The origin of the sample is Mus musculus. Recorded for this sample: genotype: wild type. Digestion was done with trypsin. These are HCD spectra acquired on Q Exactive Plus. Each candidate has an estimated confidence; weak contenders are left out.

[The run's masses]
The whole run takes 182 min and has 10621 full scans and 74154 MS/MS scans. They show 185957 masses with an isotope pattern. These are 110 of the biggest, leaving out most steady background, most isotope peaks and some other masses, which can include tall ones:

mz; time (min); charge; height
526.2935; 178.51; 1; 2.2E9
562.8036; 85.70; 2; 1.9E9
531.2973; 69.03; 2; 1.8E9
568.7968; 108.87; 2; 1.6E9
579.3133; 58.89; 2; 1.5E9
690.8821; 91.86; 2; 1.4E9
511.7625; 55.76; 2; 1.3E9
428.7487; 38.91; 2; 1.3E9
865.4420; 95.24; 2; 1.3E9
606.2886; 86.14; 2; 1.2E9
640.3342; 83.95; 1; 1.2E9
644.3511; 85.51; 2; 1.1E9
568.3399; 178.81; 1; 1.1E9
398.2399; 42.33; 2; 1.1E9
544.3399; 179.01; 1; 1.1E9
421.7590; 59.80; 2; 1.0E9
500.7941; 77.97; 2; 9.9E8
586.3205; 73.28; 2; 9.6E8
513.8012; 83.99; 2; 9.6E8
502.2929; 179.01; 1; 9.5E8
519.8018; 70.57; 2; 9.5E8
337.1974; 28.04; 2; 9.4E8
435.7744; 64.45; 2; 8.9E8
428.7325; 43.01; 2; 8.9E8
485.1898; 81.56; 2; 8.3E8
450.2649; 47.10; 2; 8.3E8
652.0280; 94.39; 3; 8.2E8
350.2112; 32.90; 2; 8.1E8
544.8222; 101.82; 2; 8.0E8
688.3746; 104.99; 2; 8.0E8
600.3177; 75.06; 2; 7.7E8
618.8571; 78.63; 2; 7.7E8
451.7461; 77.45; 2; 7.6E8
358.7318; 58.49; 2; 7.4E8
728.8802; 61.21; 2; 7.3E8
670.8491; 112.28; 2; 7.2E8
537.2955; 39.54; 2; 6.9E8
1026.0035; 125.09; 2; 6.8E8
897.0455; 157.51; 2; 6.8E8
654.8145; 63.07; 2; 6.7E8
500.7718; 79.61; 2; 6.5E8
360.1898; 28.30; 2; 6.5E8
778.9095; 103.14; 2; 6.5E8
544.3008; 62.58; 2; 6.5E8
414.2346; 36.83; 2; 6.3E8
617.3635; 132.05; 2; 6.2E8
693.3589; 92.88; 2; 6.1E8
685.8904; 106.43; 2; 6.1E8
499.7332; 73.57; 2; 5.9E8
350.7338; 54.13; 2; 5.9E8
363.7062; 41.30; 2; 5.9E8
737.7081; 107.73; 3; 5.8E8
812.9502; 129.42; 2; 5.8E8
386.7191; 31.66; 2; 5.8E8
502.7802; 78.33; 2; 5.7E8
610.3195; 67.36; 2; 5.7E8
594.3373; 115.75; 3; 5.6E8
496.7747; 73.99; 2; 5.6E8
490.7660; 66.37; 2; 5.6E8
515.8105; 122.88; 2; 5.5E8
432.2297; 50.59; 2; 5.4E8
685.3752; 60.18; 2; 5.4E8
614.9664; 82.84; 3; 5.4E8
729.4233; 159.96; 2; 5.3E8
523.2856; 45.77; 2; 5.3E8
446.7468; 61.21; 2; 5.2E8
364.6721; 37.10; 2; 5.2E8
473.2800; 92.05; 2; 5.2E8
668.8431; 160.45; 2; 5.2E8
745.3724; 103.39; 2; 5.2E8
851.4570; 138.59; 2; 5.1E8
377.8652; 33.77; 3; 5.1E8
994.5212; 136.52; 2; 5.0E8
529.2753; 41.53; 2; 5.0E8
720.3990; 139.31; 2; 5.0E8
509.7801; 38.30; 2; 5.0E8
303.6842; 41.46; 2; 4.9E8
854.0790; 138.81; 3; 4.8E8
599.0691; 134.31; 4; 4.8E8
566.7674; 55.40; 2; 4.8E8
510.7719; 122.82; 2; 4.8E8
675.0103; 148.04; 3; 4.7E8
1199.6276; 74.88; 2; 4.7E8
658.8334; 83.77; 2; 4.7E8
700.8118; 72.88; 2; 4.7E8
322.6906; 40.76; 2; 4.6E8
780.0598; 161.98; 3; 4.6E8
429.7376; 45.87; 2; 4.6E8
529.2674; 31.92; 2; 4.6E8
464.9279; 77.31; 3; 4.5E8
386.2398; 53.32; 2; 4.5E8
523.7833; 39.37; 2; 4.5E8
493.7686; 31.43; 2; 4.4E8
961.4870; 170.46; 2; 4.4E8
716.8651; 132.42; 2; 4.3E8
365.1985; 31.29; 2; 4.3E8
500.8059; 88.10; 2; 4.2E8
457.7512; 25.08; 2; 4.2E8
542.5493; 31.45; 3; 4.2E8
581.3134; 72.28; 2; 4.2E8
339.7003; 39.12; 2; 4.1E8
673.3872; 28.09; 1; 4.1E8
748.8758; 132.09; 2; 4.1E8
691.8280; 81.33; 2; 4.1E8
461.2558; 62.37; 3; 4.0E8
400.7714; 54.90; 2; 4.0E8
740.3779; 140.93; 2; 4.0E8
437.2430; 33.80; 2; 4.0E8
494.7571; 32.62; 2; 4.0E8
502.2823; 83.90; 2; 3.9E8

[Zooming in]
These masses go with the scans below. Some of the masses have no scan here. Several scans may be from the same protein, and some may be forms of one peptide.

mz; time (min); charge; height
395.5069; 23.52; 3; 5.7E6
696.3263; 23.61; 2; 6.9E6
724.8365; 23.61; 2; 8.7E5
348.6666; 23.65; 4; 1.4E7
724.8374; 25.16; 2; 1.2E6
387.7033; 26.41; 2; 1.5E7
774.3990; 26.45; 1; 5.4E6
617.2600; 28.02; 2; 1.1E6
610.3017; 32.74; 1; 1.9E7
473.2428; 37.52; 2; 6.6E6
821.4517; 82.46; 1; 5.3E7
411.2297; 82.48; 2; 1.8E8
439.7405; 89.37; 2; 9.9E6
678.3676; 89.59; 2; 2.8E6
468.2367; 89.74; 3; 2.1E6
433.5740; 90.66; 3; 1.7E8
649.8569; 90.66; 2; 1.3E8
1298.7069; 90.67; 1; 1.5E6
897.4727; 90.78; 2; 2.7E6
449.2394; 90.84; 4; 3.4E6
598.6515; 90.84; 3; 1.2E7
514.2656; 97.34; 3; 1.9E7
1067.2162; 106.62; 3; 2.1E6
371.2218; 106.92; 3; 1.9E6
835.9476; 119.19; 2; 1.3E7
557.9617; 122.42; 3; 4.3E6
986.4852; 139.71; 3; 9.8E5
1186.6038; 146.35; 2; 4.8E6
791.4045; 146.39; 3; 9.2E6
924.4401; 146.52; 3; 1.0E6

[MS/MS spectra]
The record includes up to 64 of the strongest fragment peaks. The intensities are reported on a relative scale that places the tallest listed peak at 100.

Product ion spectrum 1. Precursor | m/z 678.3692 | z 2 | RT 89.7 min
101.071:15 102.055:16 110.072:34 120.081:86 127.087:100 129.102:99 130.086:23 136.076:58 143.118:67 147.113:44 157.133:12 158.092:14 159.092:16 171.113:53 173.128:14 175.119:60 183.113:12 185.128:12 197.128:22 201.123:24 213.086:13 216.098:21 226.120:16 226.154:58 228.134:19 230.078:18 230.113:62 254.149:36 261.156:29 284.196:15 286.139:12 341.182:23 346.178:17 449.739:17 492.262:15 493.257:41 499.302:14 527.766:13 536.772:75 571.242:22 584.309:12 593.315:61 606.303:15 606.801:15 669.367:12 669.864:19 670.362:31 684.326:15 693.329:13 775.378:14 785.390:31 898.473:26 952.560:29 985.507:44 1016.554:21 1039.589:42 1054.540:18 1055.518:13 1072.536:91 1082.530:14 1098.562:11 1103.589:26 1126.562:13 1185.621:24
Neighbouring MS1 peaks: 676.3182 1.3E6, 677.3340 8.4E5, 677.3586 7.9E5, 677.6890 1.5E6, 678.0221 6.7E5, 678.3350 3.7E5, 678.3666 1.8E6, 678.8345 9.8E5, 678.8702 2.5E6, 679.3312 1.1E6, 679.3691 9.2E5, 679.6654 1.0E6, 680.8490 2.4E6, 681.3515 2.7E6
Assigned peaks:
ion	m/z
immonium H	110.072
a2+	143.118
y1-NH3+	158.092
b2+	171.113
y1+	175.119
b3+	284.196
y7++	449.739
y8++	493.257
y9-H2O++	527.766
y9++	536.772
y10-H2O++	584.309
y10++	593.315
precursor-H2O++	669.367
precursor-H2O++ iso1	669.864
y5+	670.362
y6+	785.390
y7+	898.473
y8+	985.507
y9-NH3+	1055.518
y9+	1072.536
y10+	1185.621
Suggested sequence: GLLSSLDH[+57.0215]TSIR
Reliability: moderate
From: Cytochrome c1, heme protein, mitochondrial (Cyc1, Q9D0M3), if the peptide is right

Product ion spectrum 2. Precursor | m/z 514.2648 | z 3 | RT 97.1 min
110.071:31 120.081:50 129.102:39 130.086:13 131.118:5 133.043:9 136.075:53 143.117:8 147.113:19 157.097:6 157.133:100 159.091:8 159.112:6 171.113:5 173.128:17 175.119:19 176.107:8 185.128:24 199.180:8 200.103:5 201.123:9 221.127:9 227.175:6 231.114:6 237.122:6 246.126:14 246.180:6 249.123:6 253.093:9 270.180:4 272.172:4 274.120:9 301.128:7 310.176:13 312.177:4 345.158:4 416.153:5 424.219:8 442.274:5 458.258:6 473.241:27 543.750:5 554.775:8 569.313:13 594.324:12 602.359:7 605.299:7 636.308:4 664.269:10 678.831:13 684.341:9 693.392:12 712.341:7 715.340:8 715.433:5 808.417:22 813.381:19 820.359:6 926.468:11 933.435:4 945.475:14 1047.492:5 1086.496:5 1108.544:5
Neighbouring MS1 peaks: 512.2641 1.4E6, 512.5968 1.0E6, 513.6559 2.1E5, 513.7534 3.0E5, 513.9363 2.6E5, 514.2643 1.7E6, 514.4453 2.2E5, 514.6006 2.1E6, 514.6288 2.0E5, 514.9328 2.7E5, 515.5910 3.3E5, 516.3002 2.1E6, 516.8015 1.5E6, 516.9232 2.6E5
Assigned peaks:
ion	m/z
immonium H	110.071
immonium F	120.081
y1-H2O+	129.102
y1-NH3+	130.086
immonium Y	136.075
int(GL-CO)	143.117
y1+	147.113
int(VG)	157.097
a2+	157.133
int(GL)	171.113
b2+	185.128
int(FT-CO)	221.127
int(FT-H2O)	231.114
int(FT)	249.123
int(HD)	253.093
int(VGL)	270.180
int(YH)	301.128
y2+	310.176
int(YHD)	416.153
y3+	424.219
y8++	473.241
y9++	554.775
y5+	594.324
y10++	605.299
y11++	678.831
y6+	693.392
y7+	808.417
y8+	945.475
y9+	1108.544
Suggested sequence: AIFTYHDVGLNYK
Reliability: very strong
From: Protein NDRG2 (Ndrg2, Q9QYG0)

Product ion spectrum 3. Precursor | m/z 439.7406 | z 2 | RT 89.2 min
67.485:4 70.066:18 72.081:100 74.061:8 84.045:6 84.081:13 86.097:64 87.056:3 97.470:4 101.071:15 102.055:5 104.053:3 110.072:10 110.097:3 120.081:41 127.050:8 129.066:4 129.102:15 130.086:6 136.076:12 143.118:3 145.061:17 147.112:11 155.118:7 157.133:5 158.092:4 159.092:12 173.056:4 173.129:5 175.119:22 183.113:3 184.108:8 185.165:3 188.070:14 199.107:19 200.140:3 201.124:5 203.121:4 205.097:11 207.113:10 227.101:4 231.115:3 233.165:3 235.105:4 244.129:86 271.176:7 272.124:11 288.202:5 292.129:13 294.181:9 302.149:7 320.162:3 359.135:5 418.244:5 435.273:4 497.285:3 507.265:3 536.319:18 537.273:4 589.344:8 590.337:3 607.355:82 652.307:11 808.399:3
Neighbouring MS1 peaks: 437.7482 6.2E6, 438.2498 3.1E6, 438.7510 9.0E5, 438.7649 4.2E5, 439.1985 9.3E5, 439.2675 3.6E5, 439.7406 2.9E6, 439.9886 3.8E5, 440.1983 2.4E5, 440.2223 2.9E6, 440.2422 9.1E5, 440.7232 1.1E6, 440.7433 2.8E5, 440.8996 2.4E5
Assigned peaks:
ion	m/z
immonium V	72.081
immonium T	74.061
immonium L/I	86.097
immonium F	120.081
a1+	145.061
y1-NH3+	158.092
b1+	173.056
y1+	175.119
a2+	244.129
y2-NH3+	271.176
b2+	272.124
y2+	288.202
int(ATF-H2O)	302.149
int(ATF)	320.162
y3-NH3+	418.244
y3+	435.273
y4+	536.319
y5-H2O+	589.344
y5+	607.355
Suggested sequence: [+57.0215]-DVATFLR
Reliability: moderate
Other candidates: D[+57.0215]VATFLR (very weak)
Same sequence; the site is what is uncertain.
From: Cytochrome c1, heme protein, mitochondrial (Cyc1, Q9D0M3) (or a close relative)

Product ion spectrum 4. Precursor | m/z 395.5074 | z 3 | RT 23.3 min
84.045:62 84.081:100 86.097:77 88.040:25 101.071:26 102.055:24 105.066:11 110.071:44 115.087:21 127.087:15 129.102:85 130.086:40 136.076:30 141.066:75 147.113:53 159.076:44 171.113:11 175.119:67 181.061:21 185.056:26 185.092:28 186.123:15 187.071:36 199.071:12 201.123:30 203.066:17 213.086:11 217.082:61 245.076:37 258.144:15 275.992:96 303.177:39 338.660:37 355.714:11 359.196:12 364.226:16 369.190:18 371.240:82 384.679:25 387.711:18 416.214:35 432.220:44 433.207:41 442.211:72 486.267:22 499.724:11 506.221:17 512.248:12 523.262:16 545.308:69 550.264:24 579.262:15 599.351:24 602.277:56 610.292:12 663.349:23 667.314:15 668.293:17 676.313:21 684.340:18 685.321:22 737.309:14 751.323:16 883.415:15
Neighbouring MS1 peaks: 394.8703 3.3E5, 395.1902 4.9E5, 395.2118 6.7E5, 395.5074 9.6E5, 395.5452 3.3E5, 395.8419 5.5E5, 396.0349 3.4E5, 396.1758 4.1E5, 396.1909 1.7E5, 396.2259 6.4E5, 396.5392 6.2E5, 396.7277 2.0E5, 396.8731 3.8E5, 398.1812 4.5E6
Assigned peaks:
ion	m/z
immonium K-NH3	84.081
immonium L/I	86.097
immonium D	88.040
y1-H2O+	129.102
y1-NH3+	130.086
y1+	147.113
b3+	258.144
b4+	359.196
y4+	579.262
b7+	737.309
Suggested sequence: SGLTC[+57.0215]SMWDK
Reliability: strong
From: Hepatocyte growth factor (Hgf, Q08048)

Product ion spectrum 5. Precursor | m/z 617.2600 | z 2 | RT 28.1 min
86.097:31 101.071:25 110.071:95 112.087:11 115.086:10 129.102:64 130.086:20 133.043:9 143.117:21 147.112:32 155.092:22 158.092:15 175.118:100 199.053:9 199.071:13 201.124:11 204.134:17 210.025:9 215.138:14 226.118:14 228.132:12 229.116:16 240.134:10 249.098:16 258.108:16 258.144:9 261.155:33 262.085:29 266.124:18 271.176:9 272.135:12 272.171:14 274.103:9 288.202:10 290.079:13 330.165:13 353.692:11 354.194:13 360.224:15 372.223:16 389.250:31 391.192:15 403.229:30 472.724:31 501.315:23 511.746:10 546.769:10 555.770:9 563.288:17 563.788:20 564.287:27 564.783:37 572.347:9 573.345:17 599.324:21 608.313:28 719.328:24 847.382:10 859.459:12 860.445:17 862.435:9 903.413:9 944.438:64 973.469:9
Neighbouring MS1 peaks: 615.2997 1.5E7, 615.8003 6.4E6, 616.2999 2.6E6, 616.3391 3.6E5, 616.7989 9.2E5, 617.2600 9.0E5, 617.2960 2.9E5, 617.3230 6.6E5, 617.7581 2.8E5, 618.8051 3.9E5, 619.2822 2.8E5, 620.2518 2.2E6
Assigned peaks:
ion	m/z
immonium Q	101.071
immonium R-NH3	112.087
a1+	133.043
y1-NH3+	158.092
y1+	175.118
a2+	262.085
b2+	290.079
y3+	391.192
y8++	472.724
y6+	719.328
y7+	847.382
y8+	944.438
Suggested sequence: C[+57.0215]EPQNVDSER
Reliability: very strong
From: BMP/retinoic acid-inducible neural-specific protein 1 (Brinp1, Q920P3)

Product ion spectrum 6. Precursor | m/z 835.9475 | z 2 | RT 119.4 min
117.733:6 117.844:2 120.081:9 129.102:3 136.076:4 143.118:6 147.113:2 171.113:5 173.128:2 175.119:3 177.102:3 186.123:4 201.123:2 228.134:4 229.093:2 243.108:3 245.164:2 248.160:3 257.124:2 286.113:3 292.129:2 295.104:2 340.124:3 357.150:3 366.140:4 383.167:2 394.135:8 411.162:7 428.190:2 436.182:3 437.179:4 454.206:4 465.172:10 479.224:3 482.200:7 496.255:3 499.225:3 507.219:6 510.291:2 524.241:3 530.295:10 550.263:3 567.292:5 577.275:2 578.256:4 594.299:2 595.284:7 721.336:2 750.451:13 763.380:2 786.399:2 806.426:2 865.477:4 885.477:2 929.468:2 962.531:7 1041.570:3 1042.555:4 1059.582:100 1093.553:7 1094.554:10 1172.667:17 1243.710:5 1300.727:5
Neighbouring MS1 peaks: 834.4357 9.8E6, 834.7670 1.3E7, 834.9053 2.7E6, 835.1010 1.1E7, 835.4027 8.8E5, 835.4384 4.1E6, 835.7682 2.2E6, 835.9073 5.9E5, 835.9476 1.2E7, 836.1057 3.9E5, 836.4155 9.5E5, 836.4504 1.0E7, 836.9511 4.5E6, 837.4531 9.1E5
Assigned peaks:
ion	m/z
immonium Y	136.076
int(LS-CO)	173.128
y1+	175.119
int(LS)	201.123
int(NN)	229.093
int(NGA)	243.108
b3+	257.124
int(NNG)	286.113
int(ANNG)	357.150
b5-NH3+	411.162
b5+	428.190
b6-NH3+	482.200
b6+	499.225
y9++	530.295
b7-H2O+	594.299
b7-NH3+	595.284
y6+	750.451
y7+	865.477
y8+	962.531
y9-H2O+	1041.570
y9-NH3+	1042.555
y9+	1059.582
y10+	1172.667
y11+	1243.710
y12+	1300.727
Suggested sequence: AANNGALPPDLSYIVR
Reliability: very strong
From: Cytochrome c1, heme protein, mitochondrial (Cyc1, Q9D0M3)

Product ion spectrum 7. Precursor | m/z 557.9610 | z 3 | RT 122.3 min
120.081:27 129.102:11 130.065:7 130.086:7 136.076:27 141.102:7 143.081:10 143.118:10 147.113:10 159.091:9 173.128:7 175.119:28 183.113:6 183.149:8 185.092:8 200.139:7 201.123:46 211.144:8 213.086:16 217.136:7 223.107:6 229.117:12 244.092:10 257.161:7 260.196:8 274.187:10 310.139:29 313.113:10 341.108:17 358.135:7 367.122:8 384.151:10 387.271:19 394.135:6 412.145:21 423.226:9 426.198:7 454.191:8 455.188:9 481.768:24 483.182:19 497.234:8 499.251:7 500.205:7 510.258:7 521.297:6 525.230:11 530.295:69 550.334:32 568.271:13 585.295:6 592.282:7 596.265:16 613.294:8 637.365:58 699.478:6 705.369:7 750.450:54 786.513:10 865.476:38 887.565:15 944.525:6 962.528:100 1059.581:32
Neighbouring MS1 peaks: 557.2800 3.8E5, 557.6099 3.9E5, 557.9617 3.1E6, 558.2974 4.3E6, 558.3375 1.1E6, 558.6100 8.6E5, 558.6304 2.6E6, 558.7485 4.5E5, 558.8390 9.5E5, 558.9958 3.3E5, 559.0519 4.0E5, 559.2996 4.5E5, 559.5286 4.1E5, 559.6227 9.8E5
Against scan 6, the neutral mass is about 0.98 Da heavier. The peaks in common include that scan's y1+, y6+, y7+, y8+, y9+ and y9++. Shifted by that mass: that scan's b6+ to 500.205.
Assigned peaks:
ion	m/z
immonium Y	136.076
b2+	143.081
int(LS-CO)	173.128
y1+	175.119
int(LS-H2O)	183.113
int(LP-CO)	183.149
int(PD-CO)	185.092
int(LS)	201.123
int(LP)	211.144
int(PD)	213.086
int(DL)	229.117
int(N[+0.9840]GA)	244.092
y2-NH3+	257.161
y2+	274.187
int(PPD)	310.139
int(ANN[+0.9840]G)	358.135
y3+	387.271
b5-NH3+	412.145
int(LPPD)	423.226
y8++	481.768
b6-NH3+	483.182
b6+	500.205
int(PPDLS)	510.258
y9++	530.295
y4+	550.334
a7+	585.295
b7-NH3+	596.265
b7+	613.294
y5+	637.365
y6+	750.450
y7+	865.476
y8-H2O+	944.525
y8+	962.528
y9+	1059.581
Suggested sequence: AANN[+0.9840]GALPPDLSYIVR
Reliability: weak
Other candidates: AAN[+0.9840]NGALPPDLSYIVR (very weak)
Same sequence; the site is what is uncertain.
From: Cytochrome c1, heme protein, mitochondrial (Cyc1, Q9D0M3)

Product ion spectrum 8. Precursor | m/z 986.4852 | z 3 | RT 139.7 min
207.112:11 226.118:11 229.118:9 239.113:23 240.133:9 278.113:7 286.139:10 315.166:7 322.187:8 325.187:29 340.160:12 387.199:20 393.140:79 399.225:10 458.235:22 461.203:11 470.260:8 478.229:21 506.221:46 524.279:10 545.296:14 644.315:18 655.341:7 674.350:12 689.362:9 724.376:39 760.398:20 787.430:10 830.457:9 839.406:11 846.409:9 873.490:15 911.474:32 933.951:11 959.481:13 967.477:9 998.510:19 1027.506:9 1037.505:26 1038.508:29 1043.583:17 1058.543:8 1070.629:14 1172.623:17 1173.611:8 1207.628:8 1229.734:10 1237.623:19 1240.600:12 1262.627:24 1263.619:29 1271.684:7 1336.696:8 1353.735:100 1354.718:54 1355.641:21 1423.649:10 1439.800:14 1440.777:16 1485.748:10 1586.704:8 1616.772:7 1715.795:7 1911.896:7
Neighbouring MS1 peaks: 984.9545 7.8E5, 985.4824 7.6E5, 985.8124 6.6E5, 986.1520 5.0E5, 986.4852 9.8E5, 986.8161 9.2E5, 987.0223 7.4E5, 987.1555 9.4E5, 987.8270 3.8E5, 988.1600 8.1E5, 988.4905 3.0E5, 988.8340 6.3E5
Assigned peaks:
ion	m/z
b6+	655.341
y6+	689.362
b7-H2O+	724.376
y7+	760.398
y8+	873.490
y10+	1043.583
y11+	1172.623
y12+	1271.684
Suggested sequence: ALQDQVSSQSADAQEQVEGLLAENSALR
Reliability: strong
From: GRIP1 associated protein 1 (Gripap1, A2AEW8)

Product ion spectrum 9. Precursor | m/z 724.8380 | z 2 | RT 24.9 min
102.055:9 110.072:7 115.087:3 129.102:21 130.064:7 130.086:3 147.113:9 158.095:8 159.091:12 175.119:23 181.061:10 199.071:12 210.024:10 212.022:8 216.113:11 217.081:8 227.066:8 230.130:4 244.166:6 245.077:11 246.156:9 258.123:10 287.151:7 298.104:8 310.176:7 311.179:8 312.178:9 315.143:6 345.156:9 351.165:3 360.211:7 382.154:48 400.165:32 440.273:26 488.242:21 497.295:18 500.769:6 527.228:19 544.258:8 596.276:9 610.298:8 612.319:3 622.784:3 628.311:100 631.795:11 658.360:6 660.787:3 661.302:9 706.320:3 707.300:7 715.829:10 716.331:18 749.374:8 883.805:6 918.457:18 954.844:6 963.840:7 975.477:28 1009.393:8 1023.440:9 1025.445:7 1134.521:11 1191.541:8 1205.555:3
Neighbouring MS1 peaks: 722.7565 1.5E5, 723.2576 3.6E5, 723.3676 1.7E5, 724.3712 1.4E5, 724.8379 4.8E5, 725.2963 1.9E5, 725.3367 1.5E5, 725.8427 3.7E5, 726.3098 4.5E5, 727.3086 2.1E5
Assigned peaks:
ion	m/z
immonium E	102.055
immonium H	110.072
y1-H2O+	129.102
y1-NH3+	130.086
y1+	147.113
immonium W	159.091
a2+	230.130
b2+	258.123
b3+	345.156
y7++	488.242
y3+	497.295
y8-NH3++	544.258
y9++	596.276
y4+	612.319
y10-H2O++	622.784
y10++	631.795
precursor-H2O++	715.829
precursor-NH3++	716.331
y5+	749.374
y7+	975.477
y9+	1191.541
Suggested sequence: WASEPEHDH[+57.0215]RK
Reliability: very weak
Other candidates: WASEPEHD[+57.0215]HRK (very weak); WASEPEH[+57.0215]DHRK (very weak)
Same sequence; the site is what is uncertain.
From: Cytochrome c1, heme protein, mitochondrial (Cyc1, Q9D0M3), if the peptide is right

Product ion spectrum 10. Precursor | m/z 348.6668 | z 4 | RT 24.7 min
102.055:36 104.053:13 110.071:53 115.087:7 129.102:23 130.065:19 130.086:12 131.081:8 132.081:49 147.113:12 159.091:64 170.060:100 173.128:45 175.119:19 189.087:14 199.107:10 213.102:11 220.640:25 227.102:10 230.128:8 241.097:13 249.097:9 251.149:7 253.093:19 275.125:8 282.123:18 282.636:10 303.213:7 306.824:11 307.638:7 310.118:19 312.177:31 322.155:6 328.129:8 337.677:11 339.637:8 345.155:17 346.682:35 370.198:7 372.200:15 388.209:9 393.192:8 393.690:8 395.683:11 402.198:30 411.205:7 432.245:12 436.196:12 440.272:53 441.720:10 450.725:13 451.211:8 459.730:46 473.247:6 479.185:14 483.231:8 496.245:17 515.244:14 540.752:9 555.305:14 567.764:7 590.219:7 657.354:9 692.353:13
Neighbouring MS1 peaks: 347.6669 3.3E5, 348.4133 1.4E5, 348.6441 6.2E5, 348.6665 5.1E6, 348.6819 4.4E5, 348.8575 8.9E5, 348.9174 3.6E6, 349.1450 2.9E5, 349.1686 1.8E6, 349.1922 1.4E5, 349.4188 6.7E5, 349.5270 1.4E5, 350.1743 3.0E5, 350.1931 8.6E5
Assigned peaks:
ion	m/z
immonium E	102.055
immonium H	110.071
y1-H2O+	129.102
y1-NH3+	130.086
y1+	147.113
immonium W	159.091
int(EP-CO)	199.107
y3++	220.640
int(EP)	227.102
a2+	230.128
int(HD)	253.093
y2+	303.213
y7+++	306.824
y5-H2O++	337.677
b3+	345.155
y5++	346.682
y6-H2O++	402.198
y6++	411.205
y3+	440.272
y7-H2O++	450.725
y7++	459.730
int(PEHD)	479.185
y8-H2O++	515.244
y4+	555.305
y9++	567.764
y5+	692.353
Suggested sequence: WASEPEHDHRK
Reliability: very strong
From: Cytochrome c1, heme protein, mitochondrial (Cyc1, Q9D0M3)

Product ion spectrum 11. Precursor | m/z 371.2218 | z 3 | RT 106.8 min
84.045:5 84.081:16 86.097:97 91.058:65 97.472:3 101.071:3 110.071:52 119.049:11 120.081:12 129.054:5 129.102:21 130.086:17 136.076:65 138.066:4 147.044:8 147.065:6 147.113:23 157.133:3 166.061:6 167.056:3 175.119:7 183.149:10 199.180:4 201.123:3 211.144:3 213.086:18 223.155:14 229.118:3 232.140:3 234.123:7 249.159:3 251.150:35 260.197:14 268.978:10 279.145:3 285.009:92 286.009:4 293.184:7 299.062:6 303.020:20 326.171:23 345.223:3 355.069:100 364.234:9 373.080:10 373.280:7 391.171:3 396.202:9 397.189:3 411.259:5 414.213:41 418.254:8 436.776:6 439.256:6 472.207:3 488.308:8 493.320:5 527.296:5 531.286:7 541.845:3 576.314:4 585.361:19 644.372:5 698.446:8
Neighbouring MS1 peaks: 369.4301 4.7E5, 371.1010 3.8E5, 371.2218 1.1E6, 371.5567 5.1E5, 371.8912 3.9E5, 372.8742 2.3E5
Assigned peaks:
ion	m/z
immonium K-NH3	84.081
immonium L/I	86.097
immonium H	110.071
y1-H2O+	129.102
y1-NH3+	130.086
immonium Y	136.076
y1+	147.113
a2+	249.159
y2+	260.197
y5++	293.184
int(IPD)	326.171
int(LHI)	364.234
y3+	373.280
b3-H2O+	396.202
b3+	414.213
y7++	418.254
int(IPDI)	439.256
y4+	488.308
b4+	527.296
y5+	585.361
y6+	698.446
Suggested sequence: YLHIPDIIK
Reliability: very strong
From: Pyruvate carboxylase, mitochondrial (Pc, Q05920)

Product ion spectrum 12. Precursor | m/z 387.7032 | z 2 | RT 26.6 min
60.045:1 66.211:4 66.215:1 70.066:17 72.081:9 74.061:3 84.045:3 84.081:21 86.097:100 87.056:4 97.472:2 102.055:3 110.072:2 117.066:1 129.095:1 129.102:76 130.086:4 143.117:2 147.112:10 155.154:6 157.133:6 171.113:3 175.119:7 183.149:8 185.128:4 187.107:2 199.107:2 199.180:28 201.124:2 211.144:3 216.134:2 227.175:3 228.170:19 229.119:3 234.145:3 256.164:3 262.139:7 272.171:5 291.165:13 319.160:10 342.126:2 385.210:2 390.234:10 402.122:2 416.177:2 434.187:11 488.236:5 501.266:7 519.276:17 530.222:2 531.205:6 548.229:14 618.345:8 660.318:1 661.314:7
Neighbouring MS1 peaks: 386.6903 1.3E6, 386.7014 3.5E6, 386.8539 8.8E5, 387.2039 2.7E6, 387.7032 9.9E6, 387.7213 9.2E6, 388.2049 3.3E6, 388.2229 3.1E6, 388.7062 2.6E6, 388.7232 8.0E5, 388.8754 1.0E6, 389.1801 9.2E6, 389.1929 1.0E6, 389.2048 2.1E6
Assigned peaks:
ion	m/z
immonium K-NH3	84.081
immonium L/I	86.097
immonium N	87.056
y1-H2O+	129.102
y1-NH3+	130.086
y1+	147.112
a2+	199.180
b2+	227.175
y2+	262.139
y3+	319.160
int(NN[+0.9840]GD)	402.122
y4-H2O+	416.177
y4+	434.187
y5-H2O+	530.222
y5-NH3+	531.205
y5+	548.229
y6+	661.314
Suggested sequence: LLNN[+0.9840]GDK
Reliability: very strong
From: NADH dehydrogenase [ubiquinone] iron-sulfur protein 8, mitochondrial (Ndufs8, Q8K3J1)

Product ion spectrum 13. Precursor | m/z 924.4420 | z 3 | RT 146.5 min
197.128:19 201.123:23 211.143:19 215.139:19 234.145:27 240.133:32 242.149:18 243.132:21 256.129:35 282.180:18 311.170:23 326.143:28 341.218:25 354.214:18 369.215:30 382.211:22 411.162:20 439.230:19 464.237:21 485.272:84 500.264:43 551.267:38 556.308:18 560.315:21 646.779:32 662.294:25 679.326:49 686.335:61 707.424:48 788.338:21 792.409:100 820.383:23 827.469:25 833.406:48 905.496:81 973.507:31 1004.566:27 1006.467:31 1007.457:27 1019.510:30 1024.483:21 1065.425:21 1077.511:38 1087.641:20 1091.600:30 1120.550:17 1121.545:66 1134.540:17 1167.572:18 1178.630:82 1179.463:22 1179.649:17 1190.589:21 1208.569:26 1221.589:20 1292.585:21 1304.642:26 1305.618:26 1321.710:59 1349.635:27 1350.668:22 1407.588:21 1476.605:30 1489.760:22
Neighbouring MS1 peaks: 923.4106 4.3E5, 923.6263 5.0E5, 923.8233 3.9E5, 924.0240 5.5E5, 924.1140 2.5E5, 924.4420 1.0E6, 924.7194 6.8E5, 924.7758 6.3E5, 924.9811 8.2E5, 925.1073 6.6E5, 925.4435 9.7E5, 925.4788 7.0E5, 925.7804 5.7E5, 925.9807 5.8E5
Assigned peaks:
ion	m/z
y2+	234.145
b3+	256.129
a4+	341.218
b4+	369.215
y4+	464.237
y5+	551.267
y6-NH3+	662.294
y6+	679.326
y7+	792.409
y8+	905.496
y9+	1004.566
b10+	1065.425
y10+	1091.600
y11+	1178.630
b11+	1179.463
b13+	1407.588
b14-H2O+	1476.605
Suggested sequence: TGPLGC[+57.0215]NSYDNLDSVSSVLLQSTESK
Reliability: very strong
From: BMP/retinoic acid-inducible neural-specific protein 1 (Brinp1, Q920P3)

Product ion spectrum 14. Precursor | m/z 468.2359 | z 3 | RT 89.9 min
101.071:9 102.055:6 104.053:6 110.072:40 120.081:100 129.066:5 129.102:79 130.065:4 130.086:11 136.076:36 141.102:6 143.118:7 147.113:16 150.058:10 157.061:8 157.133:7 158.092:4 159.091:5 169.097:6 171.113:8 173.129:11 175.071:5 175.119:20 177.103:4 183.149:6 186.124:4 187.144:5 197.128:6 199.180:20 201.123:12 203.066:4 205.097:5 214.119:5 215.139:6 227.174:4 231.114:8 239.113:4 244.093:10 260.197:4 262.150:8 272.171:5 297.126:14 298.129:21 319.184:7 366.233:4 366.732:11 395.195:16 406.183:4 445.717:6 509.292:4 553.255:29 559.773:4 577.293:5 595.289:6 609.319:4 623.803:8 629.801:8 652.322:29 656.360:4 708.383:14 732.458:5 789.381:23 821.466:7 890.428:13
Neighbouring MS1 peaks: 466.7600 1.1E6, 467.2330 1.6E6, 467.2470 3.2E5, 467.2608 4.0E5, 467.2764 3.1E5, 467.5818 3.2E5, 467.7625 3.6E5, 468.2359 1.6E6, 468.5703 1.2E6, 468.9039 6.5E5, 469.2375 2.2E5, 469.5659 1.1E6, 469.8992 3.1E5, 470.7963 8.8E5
Assigned peaks:
ion	m/z
int(GA-CO)	101.071
immonium H	110.072
immonium F	120.081
int(GA)	129.066
a1+	129.102
y1-NH3+	158.092
y1+	175.119
a2+	186.124
int(LT-CO)	187.144
int(LT-H2O)	197.128
b2+	214.119
int(LT)	215.139
int(TH)	239.113
int(GAD)	244.093
y6++	395.195
y3+	406.183
y7++	445.717
y4+	553.255
y9++	559.773
y10++	595.289
y11++	623.803
y5+	652.322
y6+	789.381
y7+	890.428
Suggested sequence: [+57.0215]-VGADLTHVFC[+57.0215]AR
Reliability: strong
From: ATP-dependent (S)-NAD(P)H-hydrate dehydratase (Naxd, Q9CZ42)

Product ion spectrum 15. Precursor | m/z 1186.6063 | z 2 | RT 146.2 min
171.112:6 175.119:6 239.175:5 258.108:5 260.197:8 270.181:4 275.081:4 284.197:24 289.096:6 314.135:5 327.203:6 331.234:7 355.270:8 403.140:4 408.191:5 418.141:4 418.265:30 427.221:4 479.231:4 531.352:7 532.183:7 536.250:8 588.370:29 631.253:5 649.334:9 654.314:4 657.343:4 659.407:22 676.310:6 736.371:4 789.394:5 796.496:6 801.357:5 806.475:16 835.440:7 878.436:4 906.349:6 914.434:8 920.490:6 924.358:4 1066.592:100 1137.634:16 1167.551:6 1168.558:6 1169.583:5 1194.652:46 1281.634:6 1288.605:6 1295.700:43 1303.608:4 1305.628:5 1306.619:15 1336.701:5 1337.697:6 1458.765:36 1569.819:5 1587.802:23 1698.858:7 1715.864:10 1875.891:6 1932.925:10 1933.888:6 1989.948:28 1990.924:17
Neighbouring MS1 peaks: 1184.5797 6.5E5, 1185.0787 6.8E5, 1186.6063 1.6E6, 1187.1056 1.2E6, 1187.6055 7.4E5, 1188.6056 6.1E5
Assigned peaks:
ion	m/z
b2+	171.112
int(QE)	258.108
y2+	260.197
int(GIV)	270.181
int(GGC[+57.0215])	275.081
b3+	284.197
int(C[+57.0215]Q)	289.096
int(GIVG)	327.203
y3+	331.234
int(GGC[+57.0215]Q)	403.140
int(PYF)	408.191
int(C[+57.0215]QE)	418.141
y4+	418.265
int(APYF)	479.231
y5+	531.352
int(PYFAG)	536.250
y6+	588.370
int(PYFAGI)	649.334
b7+	657.343
y7+	659.407
y8+	806.475
b9+	914.434
y10+	1066.592
y11+	1137.634
y12+	1194.652
b13-H2O+	1288.605
y13+	1295.700
b13+	1306.619
y14+	1458.765
y15+	1587.802
y16-NH3+	1698.858
y16+	1715.864
y17+	1875.891
y18+	1932.925
y19+	1989.948
Suggested sequence: IGIVGGC[+57.0215]QEYTGAPYFAGISALK
Reliability: very strong
From: ATP-dependent (S)-NAD(P)H-hydrate dehydratase (Naxd, Q9CZ42)

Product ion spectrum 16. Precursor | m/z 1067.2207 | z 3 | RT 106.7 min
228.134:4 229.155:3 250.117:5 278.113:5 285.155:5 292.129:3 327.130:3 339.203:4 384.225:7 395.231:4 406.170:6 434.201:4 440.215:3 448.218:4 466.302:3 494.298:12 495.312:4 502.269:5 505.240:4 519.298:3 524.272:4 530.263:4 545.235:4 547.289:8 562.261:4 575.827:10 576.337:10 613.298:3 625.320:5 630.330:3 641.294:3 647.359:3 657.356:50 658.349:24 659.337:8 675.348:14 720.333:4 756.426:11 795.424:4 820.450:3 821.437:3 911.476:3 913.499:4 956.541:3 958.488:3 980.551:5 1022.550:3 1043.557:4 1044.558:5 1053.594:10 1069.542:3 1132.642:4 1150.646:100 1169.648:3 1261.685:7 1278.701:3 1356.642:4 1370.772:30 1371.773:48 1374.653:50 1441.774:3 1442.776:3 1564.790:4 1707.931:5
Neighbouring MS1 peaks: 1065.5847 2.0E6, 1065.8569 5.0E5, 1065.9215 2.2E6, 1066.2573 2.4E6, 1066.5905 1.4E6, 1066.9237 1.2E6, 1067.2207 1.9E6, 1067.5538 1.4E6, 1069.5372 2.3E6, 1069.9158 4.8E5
Assigned peaks: none
Suggested sequence: no peptide assigned

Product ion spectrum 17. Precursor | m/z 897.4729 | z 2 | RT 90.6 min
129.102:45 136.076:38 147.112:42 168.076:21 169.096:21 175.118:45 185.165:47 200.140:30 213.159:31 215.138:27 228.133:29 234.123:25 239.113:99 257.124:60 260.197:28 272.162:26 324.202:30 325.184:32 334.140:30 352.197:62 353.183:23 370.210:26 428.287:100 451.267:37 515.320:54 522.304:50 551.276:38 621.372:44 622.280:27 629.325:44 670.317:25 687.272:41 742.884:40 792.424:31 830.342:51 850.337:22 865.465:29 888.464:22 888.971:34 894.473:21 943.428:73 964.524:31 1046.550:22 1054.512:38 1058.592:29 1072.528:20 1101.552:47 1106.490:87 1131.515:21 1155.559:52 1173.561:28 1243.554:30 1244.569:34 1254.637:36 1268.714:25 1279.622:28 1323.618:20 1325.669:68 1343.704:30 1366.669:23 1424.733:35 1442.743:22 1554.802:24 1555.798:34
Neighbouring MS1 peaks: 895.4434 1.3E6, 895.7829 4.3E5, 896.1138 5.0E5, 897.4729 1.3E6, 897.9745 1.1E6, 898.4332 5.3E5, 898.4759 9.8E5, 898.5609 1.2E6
Assigned peaks:
ion	m/z
y1-H2O+	129.102
immonium Y	136.076
y1+	147.112
b9++	551.276
b11++	629.325
y11-NH3++	670.317
b13++	742.884
precursor-H2O++	888.464
precursor-H2O++ iso1	888.971
b9+	1101.552
Suggested sequence: RPAIFTYHDVGLNYK
Reliability: strong
From: Protein NDRG2 (Ndrg2, Q9QYG0)

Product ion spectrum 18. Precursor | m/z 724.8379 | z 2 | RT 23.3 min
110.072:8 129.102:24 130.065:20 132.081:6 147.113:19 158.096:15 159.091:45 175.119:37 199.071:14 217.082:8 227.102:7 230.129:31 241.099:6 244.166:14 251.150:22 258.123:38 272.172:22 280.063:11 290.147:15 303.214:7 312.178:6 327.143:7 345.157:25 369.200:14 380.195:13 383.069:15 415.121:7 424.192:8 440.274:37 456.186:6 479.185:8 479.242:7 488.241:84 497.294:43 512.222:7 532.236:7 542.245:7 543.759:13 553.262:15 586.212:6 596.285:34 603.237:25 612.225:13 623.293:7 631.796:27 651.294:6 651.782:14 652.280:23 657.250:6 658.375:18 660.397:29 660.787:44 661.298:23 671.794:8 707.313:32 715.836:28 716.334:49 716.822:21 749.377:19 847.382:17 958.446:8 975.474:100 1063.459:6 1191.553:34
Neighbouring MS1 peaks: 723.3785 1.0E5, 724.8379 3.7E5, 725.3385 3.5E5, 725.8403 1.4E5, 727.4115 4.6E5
Assigned peaks:
ion	m/z
immonium H	110.072
y1-H2O+	129.102
y1+	147.113
immonium W	159.091
int(SE-H2O)	199.071
int(SE)	217.082
int(EP)	227.102
a2+	230.129
b2+	258.123
y2+	303.214
b3-H2O+	327.143
b3+	345.157
b4-H2O+	456.186
int(PEHD)	479.185
y7-H2O++	479.242
y7++	488.241
y3+	497.294
y8-H2O++	543.759
y9++	596.285
y10-NH3++	623.293
y10++	631.796
b10++	651.782
precursor-H2O++	715.836
precursor-NH3++	716.334
y5+	749.377
y7-NH3+	958.446
y7+	975.474
y9+	1191.553
Suggested sequence: WASEPEHDH[+57.0215]RK
Reliability: weak
Other candidates: WASEPEH[+57.0215]DHRK (very weak)
Same sequence; the site is what is uncertain.
From: Cytochrome c1, heme protein, mitochondrial (Cyc1, Q9D0M3), if the peptide is right

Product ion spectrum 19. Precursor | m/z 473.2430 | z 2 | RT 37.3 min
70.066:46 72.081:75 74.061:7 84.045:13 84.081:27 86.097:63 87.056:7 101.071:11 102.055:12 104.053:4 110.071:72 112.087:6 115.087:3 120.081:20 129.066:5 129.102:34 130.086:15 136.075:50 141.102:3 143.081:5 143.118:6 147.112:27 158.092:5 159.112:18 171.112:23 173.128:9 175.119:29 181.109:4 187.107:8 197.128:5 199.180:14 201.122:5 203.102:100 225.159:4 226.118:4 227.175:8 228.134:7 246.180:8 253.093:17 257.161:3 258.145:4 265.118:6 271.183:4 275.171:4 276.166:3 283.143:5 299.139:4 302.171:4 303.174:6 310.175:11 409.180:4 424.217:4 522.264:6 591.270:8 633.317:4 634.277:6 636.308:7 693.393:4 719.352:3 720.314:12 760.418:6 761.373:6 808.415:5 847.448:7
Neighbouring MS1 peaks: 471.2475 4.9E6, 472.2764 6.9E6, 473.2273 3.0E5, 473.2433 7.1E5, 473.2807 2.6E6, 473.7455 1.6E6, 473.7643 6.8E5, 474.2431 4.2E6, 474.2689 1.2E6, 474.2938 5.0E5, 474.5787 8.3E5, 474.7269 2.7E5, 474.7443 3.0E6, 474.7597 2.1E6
Relative to scan 2, the neutral mass is about 595.30 Da lighter. Recurring here: that scan's y1+, y2+, y3+, y6+ and y7+.
Assigned peaks:
ion	m/z
immonium V	72.081
immonium K-NH3	84.081
immonium L/I	86.097
immonium N	87.056
immonium H	110.071
y1-H2O+	129.102
y1-NH3+	130.086
immonium Y	136.075
y1+	147.112
b2+	253.093
y2+	310.175
b4+	409.180
y3+	424.217
b5+	522.264
b6+	636.308
y6+	693.393
y7+	808.415
Suggested sequence: HDVGLNYK
Reliability: moderate
From: Protein NDRG2 (Ndrg2, Q9QYG0), if the peptide is right

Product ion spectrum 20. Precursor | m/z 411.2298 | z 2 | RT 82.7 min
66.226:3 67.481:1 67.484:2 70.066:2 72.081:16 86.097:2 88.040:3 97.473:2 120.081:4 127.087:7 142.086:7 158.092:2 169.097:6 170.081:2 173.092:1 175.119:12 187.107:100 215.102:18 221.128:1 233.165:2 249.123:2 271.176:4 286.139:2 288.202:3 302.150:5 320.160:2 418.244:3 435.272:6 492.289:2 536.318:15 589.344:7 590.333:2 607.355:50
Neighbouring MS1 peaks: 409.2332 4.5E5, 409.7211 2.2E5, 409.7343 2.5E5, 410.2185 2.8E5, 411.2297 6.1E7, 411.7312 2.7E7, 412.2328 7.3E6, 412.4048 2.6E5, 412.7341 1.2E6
Assigned peaks:
ion	m/z
immonium V	72.081
immonium L/I	86.097
a1+	88.040
immonium F	120.081
y1-NH3+	158.092
int(AT)	173.092
y1+	175.119
a2+	187.107
b2+	215.102
int(TF-CO)	221.128
int(TF)	249.123
y2-NH3+	271.176
b3+	286.139
y2+	288.202
int(ATF-H2O)	302.150
int(ATF)	320.160
y3-NH3+	418.244
y3+	435.272
y4+	536.318
y5-H2O+	589.344
y5-NH3+	590.333
y5+	607.355
Suggested sequence: DVATFLR
Reliability: very strong
From: Cytochrome c1, heme protein, mitochondrial (Cyc1, Q9D0M3) (or a close relative)

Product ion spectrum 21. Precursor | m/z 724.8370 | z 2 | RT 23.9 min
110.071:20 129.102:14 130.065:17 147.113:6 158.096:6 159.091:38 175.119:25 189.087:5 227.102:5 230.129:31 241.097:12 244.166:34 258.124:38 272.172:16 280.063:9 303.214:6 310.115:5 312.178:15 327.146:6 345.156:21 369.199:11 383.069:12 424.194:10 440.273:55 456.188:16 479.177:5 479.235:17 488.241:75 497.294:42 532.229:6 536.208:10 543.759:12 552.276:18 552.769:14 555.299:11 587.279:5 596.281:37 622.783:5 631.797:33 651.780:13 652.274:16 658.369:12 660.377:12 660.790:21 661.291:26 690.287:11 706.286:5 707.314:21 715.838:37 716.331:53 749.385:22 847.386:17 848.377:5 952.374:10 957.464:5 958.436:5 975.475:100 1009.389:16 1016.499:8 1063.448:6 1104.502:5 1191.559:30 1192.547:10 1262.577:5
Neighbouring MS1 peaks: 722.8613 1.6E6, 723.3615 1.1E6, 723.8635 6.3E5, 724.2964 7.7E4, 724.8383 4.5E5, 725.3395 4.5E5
Relative to scan 10, the neutral mass is about 57.02 Da heavier. The peaks in common include that scan's b3+, y1+, y2+, y3+ and y4+. Shifted by that mass, divided by the ion's charge: that scan's y5+ to 749.385, y7++ to 488.241, y9++ to 596.281.
Assigned peaks:
ion	m/z
immonium H	110.071
y1-H2O+	129.102
y1+	147.113
immonium W	159.091
int(EP)	227.102
a2+	230.129
b2+	258.124
y2+	303.214
int(H[+57.0215]D)	310.115
b3-H2O+	327.146
b3+	345.156
y3+	440.273
b4-H2O+	456.188
y7-H2O++	479.235
y7++	488.241
int(PEH[+57.0215]D)	536.208
y8-H2O++	543.759
y4+	555.299
y9-H2O++	587.279
y9++	596.281
y10++	631.797
b10++	651.780
precursor-H2O++	715.838
y5+	749.385
y7-H2O+	957.464
y7+	975.475
y9+	1191.559
y10+	1262.577
Suggested sequence: WASEPEH[+57.0215]DHRK
Reliability: moderate
From: Cytochrome c1, heme protein, mitochondrial (Cyc1, Q9D0M3), if the peptide is right

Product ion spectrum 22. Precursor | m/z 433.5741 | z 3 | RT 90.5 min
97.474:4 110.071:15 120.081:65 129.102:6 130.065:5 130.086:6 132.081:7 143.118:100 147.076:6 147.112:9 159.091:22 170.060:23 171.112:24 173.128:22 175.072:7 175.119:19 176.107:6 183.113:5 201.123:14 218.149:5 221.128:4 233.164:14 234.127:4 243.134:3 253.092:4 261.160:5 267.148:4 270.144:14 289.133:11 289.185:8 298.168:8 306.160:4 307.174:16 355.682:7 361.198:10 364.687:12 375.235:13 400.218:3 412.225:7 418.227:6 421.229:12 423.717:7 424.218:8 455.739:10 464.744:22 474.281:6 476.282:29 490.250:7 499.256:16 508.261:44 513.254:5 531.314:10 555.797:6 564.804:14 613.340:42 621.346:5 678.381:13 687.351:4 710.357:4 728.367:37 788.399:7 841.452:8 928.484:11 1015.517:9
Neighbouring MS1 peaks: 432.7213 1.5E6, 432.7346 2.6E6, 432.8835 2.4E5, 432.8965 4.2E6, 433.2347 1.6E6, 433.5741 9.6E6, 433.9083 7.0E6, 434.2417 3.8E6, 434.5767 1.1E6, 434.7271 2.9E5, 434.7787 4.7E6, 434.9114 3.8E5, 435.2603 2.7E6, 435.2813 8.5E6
Assigned peaks:
ion	m/z
immonium H	110.071
a2+	143.118
int(SS-CO)	147.076
b2+	171.112
int(LS-CO)	173.128
int(SS)	175.072
y1+	175.119
int(LS-H2O)	183.113
int(LS)	201.123
int(DH)	253.092
y5-H2O++	298.168
y5++	307.174
y6-H2O++	355.682
y6++	364.687
y3+	375.235
y7++	421.229
y8-H2O++	455.739
y8++	464.744
y4+	476.282
y9-H2O++	499.256
y9++	508.261
y10-H2O++	555.797
y10++	564.804
y5+	613.340
y11++	621.346
y6-H2O+	710.357
y6+	728.367
y7+	841.452
y8+	928.484
y9+	1015.517
Suggested sequence: GLLSSLDHTSIR
Reliability: very strong
From: Cytochrome c1, heme protein, mitochondrial (Cyc1, Q9D0M3)

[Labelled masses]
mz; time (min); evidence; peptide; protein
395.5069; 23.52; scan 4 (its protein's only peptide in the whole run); SGLTC[+57.0215]SMWDK; Hgf (rests on one peptide)
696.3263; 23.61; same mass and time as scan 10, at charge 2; WASEPEHDHRK; Cyc1
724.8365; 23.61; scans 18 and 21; WASEPEH[+57.0215]DHRK (uncertain); Cyc1, if the peptide is right
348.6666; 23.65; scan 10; WASEPEHDHRK; Cyc1
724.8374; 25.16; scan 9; WASEPEHDH[+57.0215]RK (only a guess); Cyc1, if the peptide is right
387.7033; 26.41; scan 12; LLNN[+0.9840]GDK; Ndufs8
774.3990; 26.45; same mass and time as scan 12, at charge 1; LLNN[+0.9840]GDK; Ndufs8
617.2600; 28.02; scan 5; C[+57.0215]EPQNVDSER; Brinp1
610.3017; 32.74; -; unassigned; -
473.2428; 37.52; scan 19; HDVGLNYK (uncertain); Ndrg2, if the peptide is right
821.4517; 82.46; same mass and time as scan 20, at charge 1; DVATFLR; Cyc1 (or a close relative)
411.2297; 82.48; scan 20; DVATFLR; Cyc1 (or a close relative)
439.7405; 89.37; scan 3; [+57.0215]-DVATFLR (site uncertain); Cyc1 (or a close relative)
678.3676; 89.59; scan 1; GLLSSLDH[+57.0215]TSIR (uncertain); Cyc1, if the peptide is right
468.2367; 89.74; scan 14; [+57.0215]-VGADLTHVFC[+57.0215]AR; Naxd
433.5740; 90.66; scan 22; GLLSSLDHTSIR; Cyc1
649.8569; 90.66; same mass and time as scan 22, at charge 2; GLLSSLDHTSIR; Cyc1
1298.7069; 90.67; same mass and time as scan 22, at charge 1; GLLSSLDHTSIR; Cyc1
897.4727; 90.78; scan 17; RPAIFTYHDVGLNYK; Ndrg2
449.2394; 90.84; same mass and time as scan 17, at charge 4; RPAIFTYHDVGLNYK; Ndrg2
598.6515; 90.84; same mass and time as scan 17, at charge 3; RPAIFTYHDVGLNYK; Ndrg2
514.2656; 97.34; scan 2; AIFTYHDVGLNYK; Ndrg2
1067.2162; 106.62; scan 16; unassigned; -
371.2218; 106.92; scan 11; YLHIPDIIK; Pc
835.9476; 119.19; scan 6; AANNGALPPDLSYIVR; Cyc1
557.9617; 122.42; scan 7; AANN[+0.9840]GALPPDLSYIVR (site uncertain); Cyc1
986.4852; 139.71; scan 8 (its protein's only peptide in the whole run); ALQDQVSSQSADAQEQVEGLLAENSALR; Gripap1 (rests on one peptide)
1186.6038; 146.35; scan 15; IGIVGGC[+57.0215]QEYTGAPYFAGISALK; Naxd
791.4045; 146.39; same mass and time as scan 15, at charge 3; IGIVGGC[+57.0215]QEYTGAPYFAGISALK; Naxd
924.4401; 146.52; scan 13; TGPLGC[+57.0215]NSYDNLDSVSSVLLQSTESK; Brinp1

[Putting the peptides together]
- Scans 2 and 17: 2 peptides of Protein NDRG2 (Ndrg2, Q9QYG0). These scans cover residues 62-76 of its 371 residues. Scan 19 may belong here too.
- Scans 3, 6, 7, 10, 20 and 22: 4 peptides of Cytochrome c1, heme protein, mitochondrial (Cyc1, Q9D0M3). These scans cover residues 100-111, 187-202 and 269-286 of its 325 residues. 1 of the peptides could also come from a close relative. Scans 1, 9, 18 and 21 may belong here too.
- Scans 5 and 13: 2 peptides of BMP/retinoic acid-inducible neural-specific protein 1 (Brinp1, Q920P3). These scans cover residues 199-224 and 461-470 of its 760 residues.
- Scans 14 and 15: 2 peptides of ATP-dependent (S)-NAD(P)H-hydrate dehydratase (Naxd, Q9CZ42). These scans cover residues 72-106 of its 343 residues.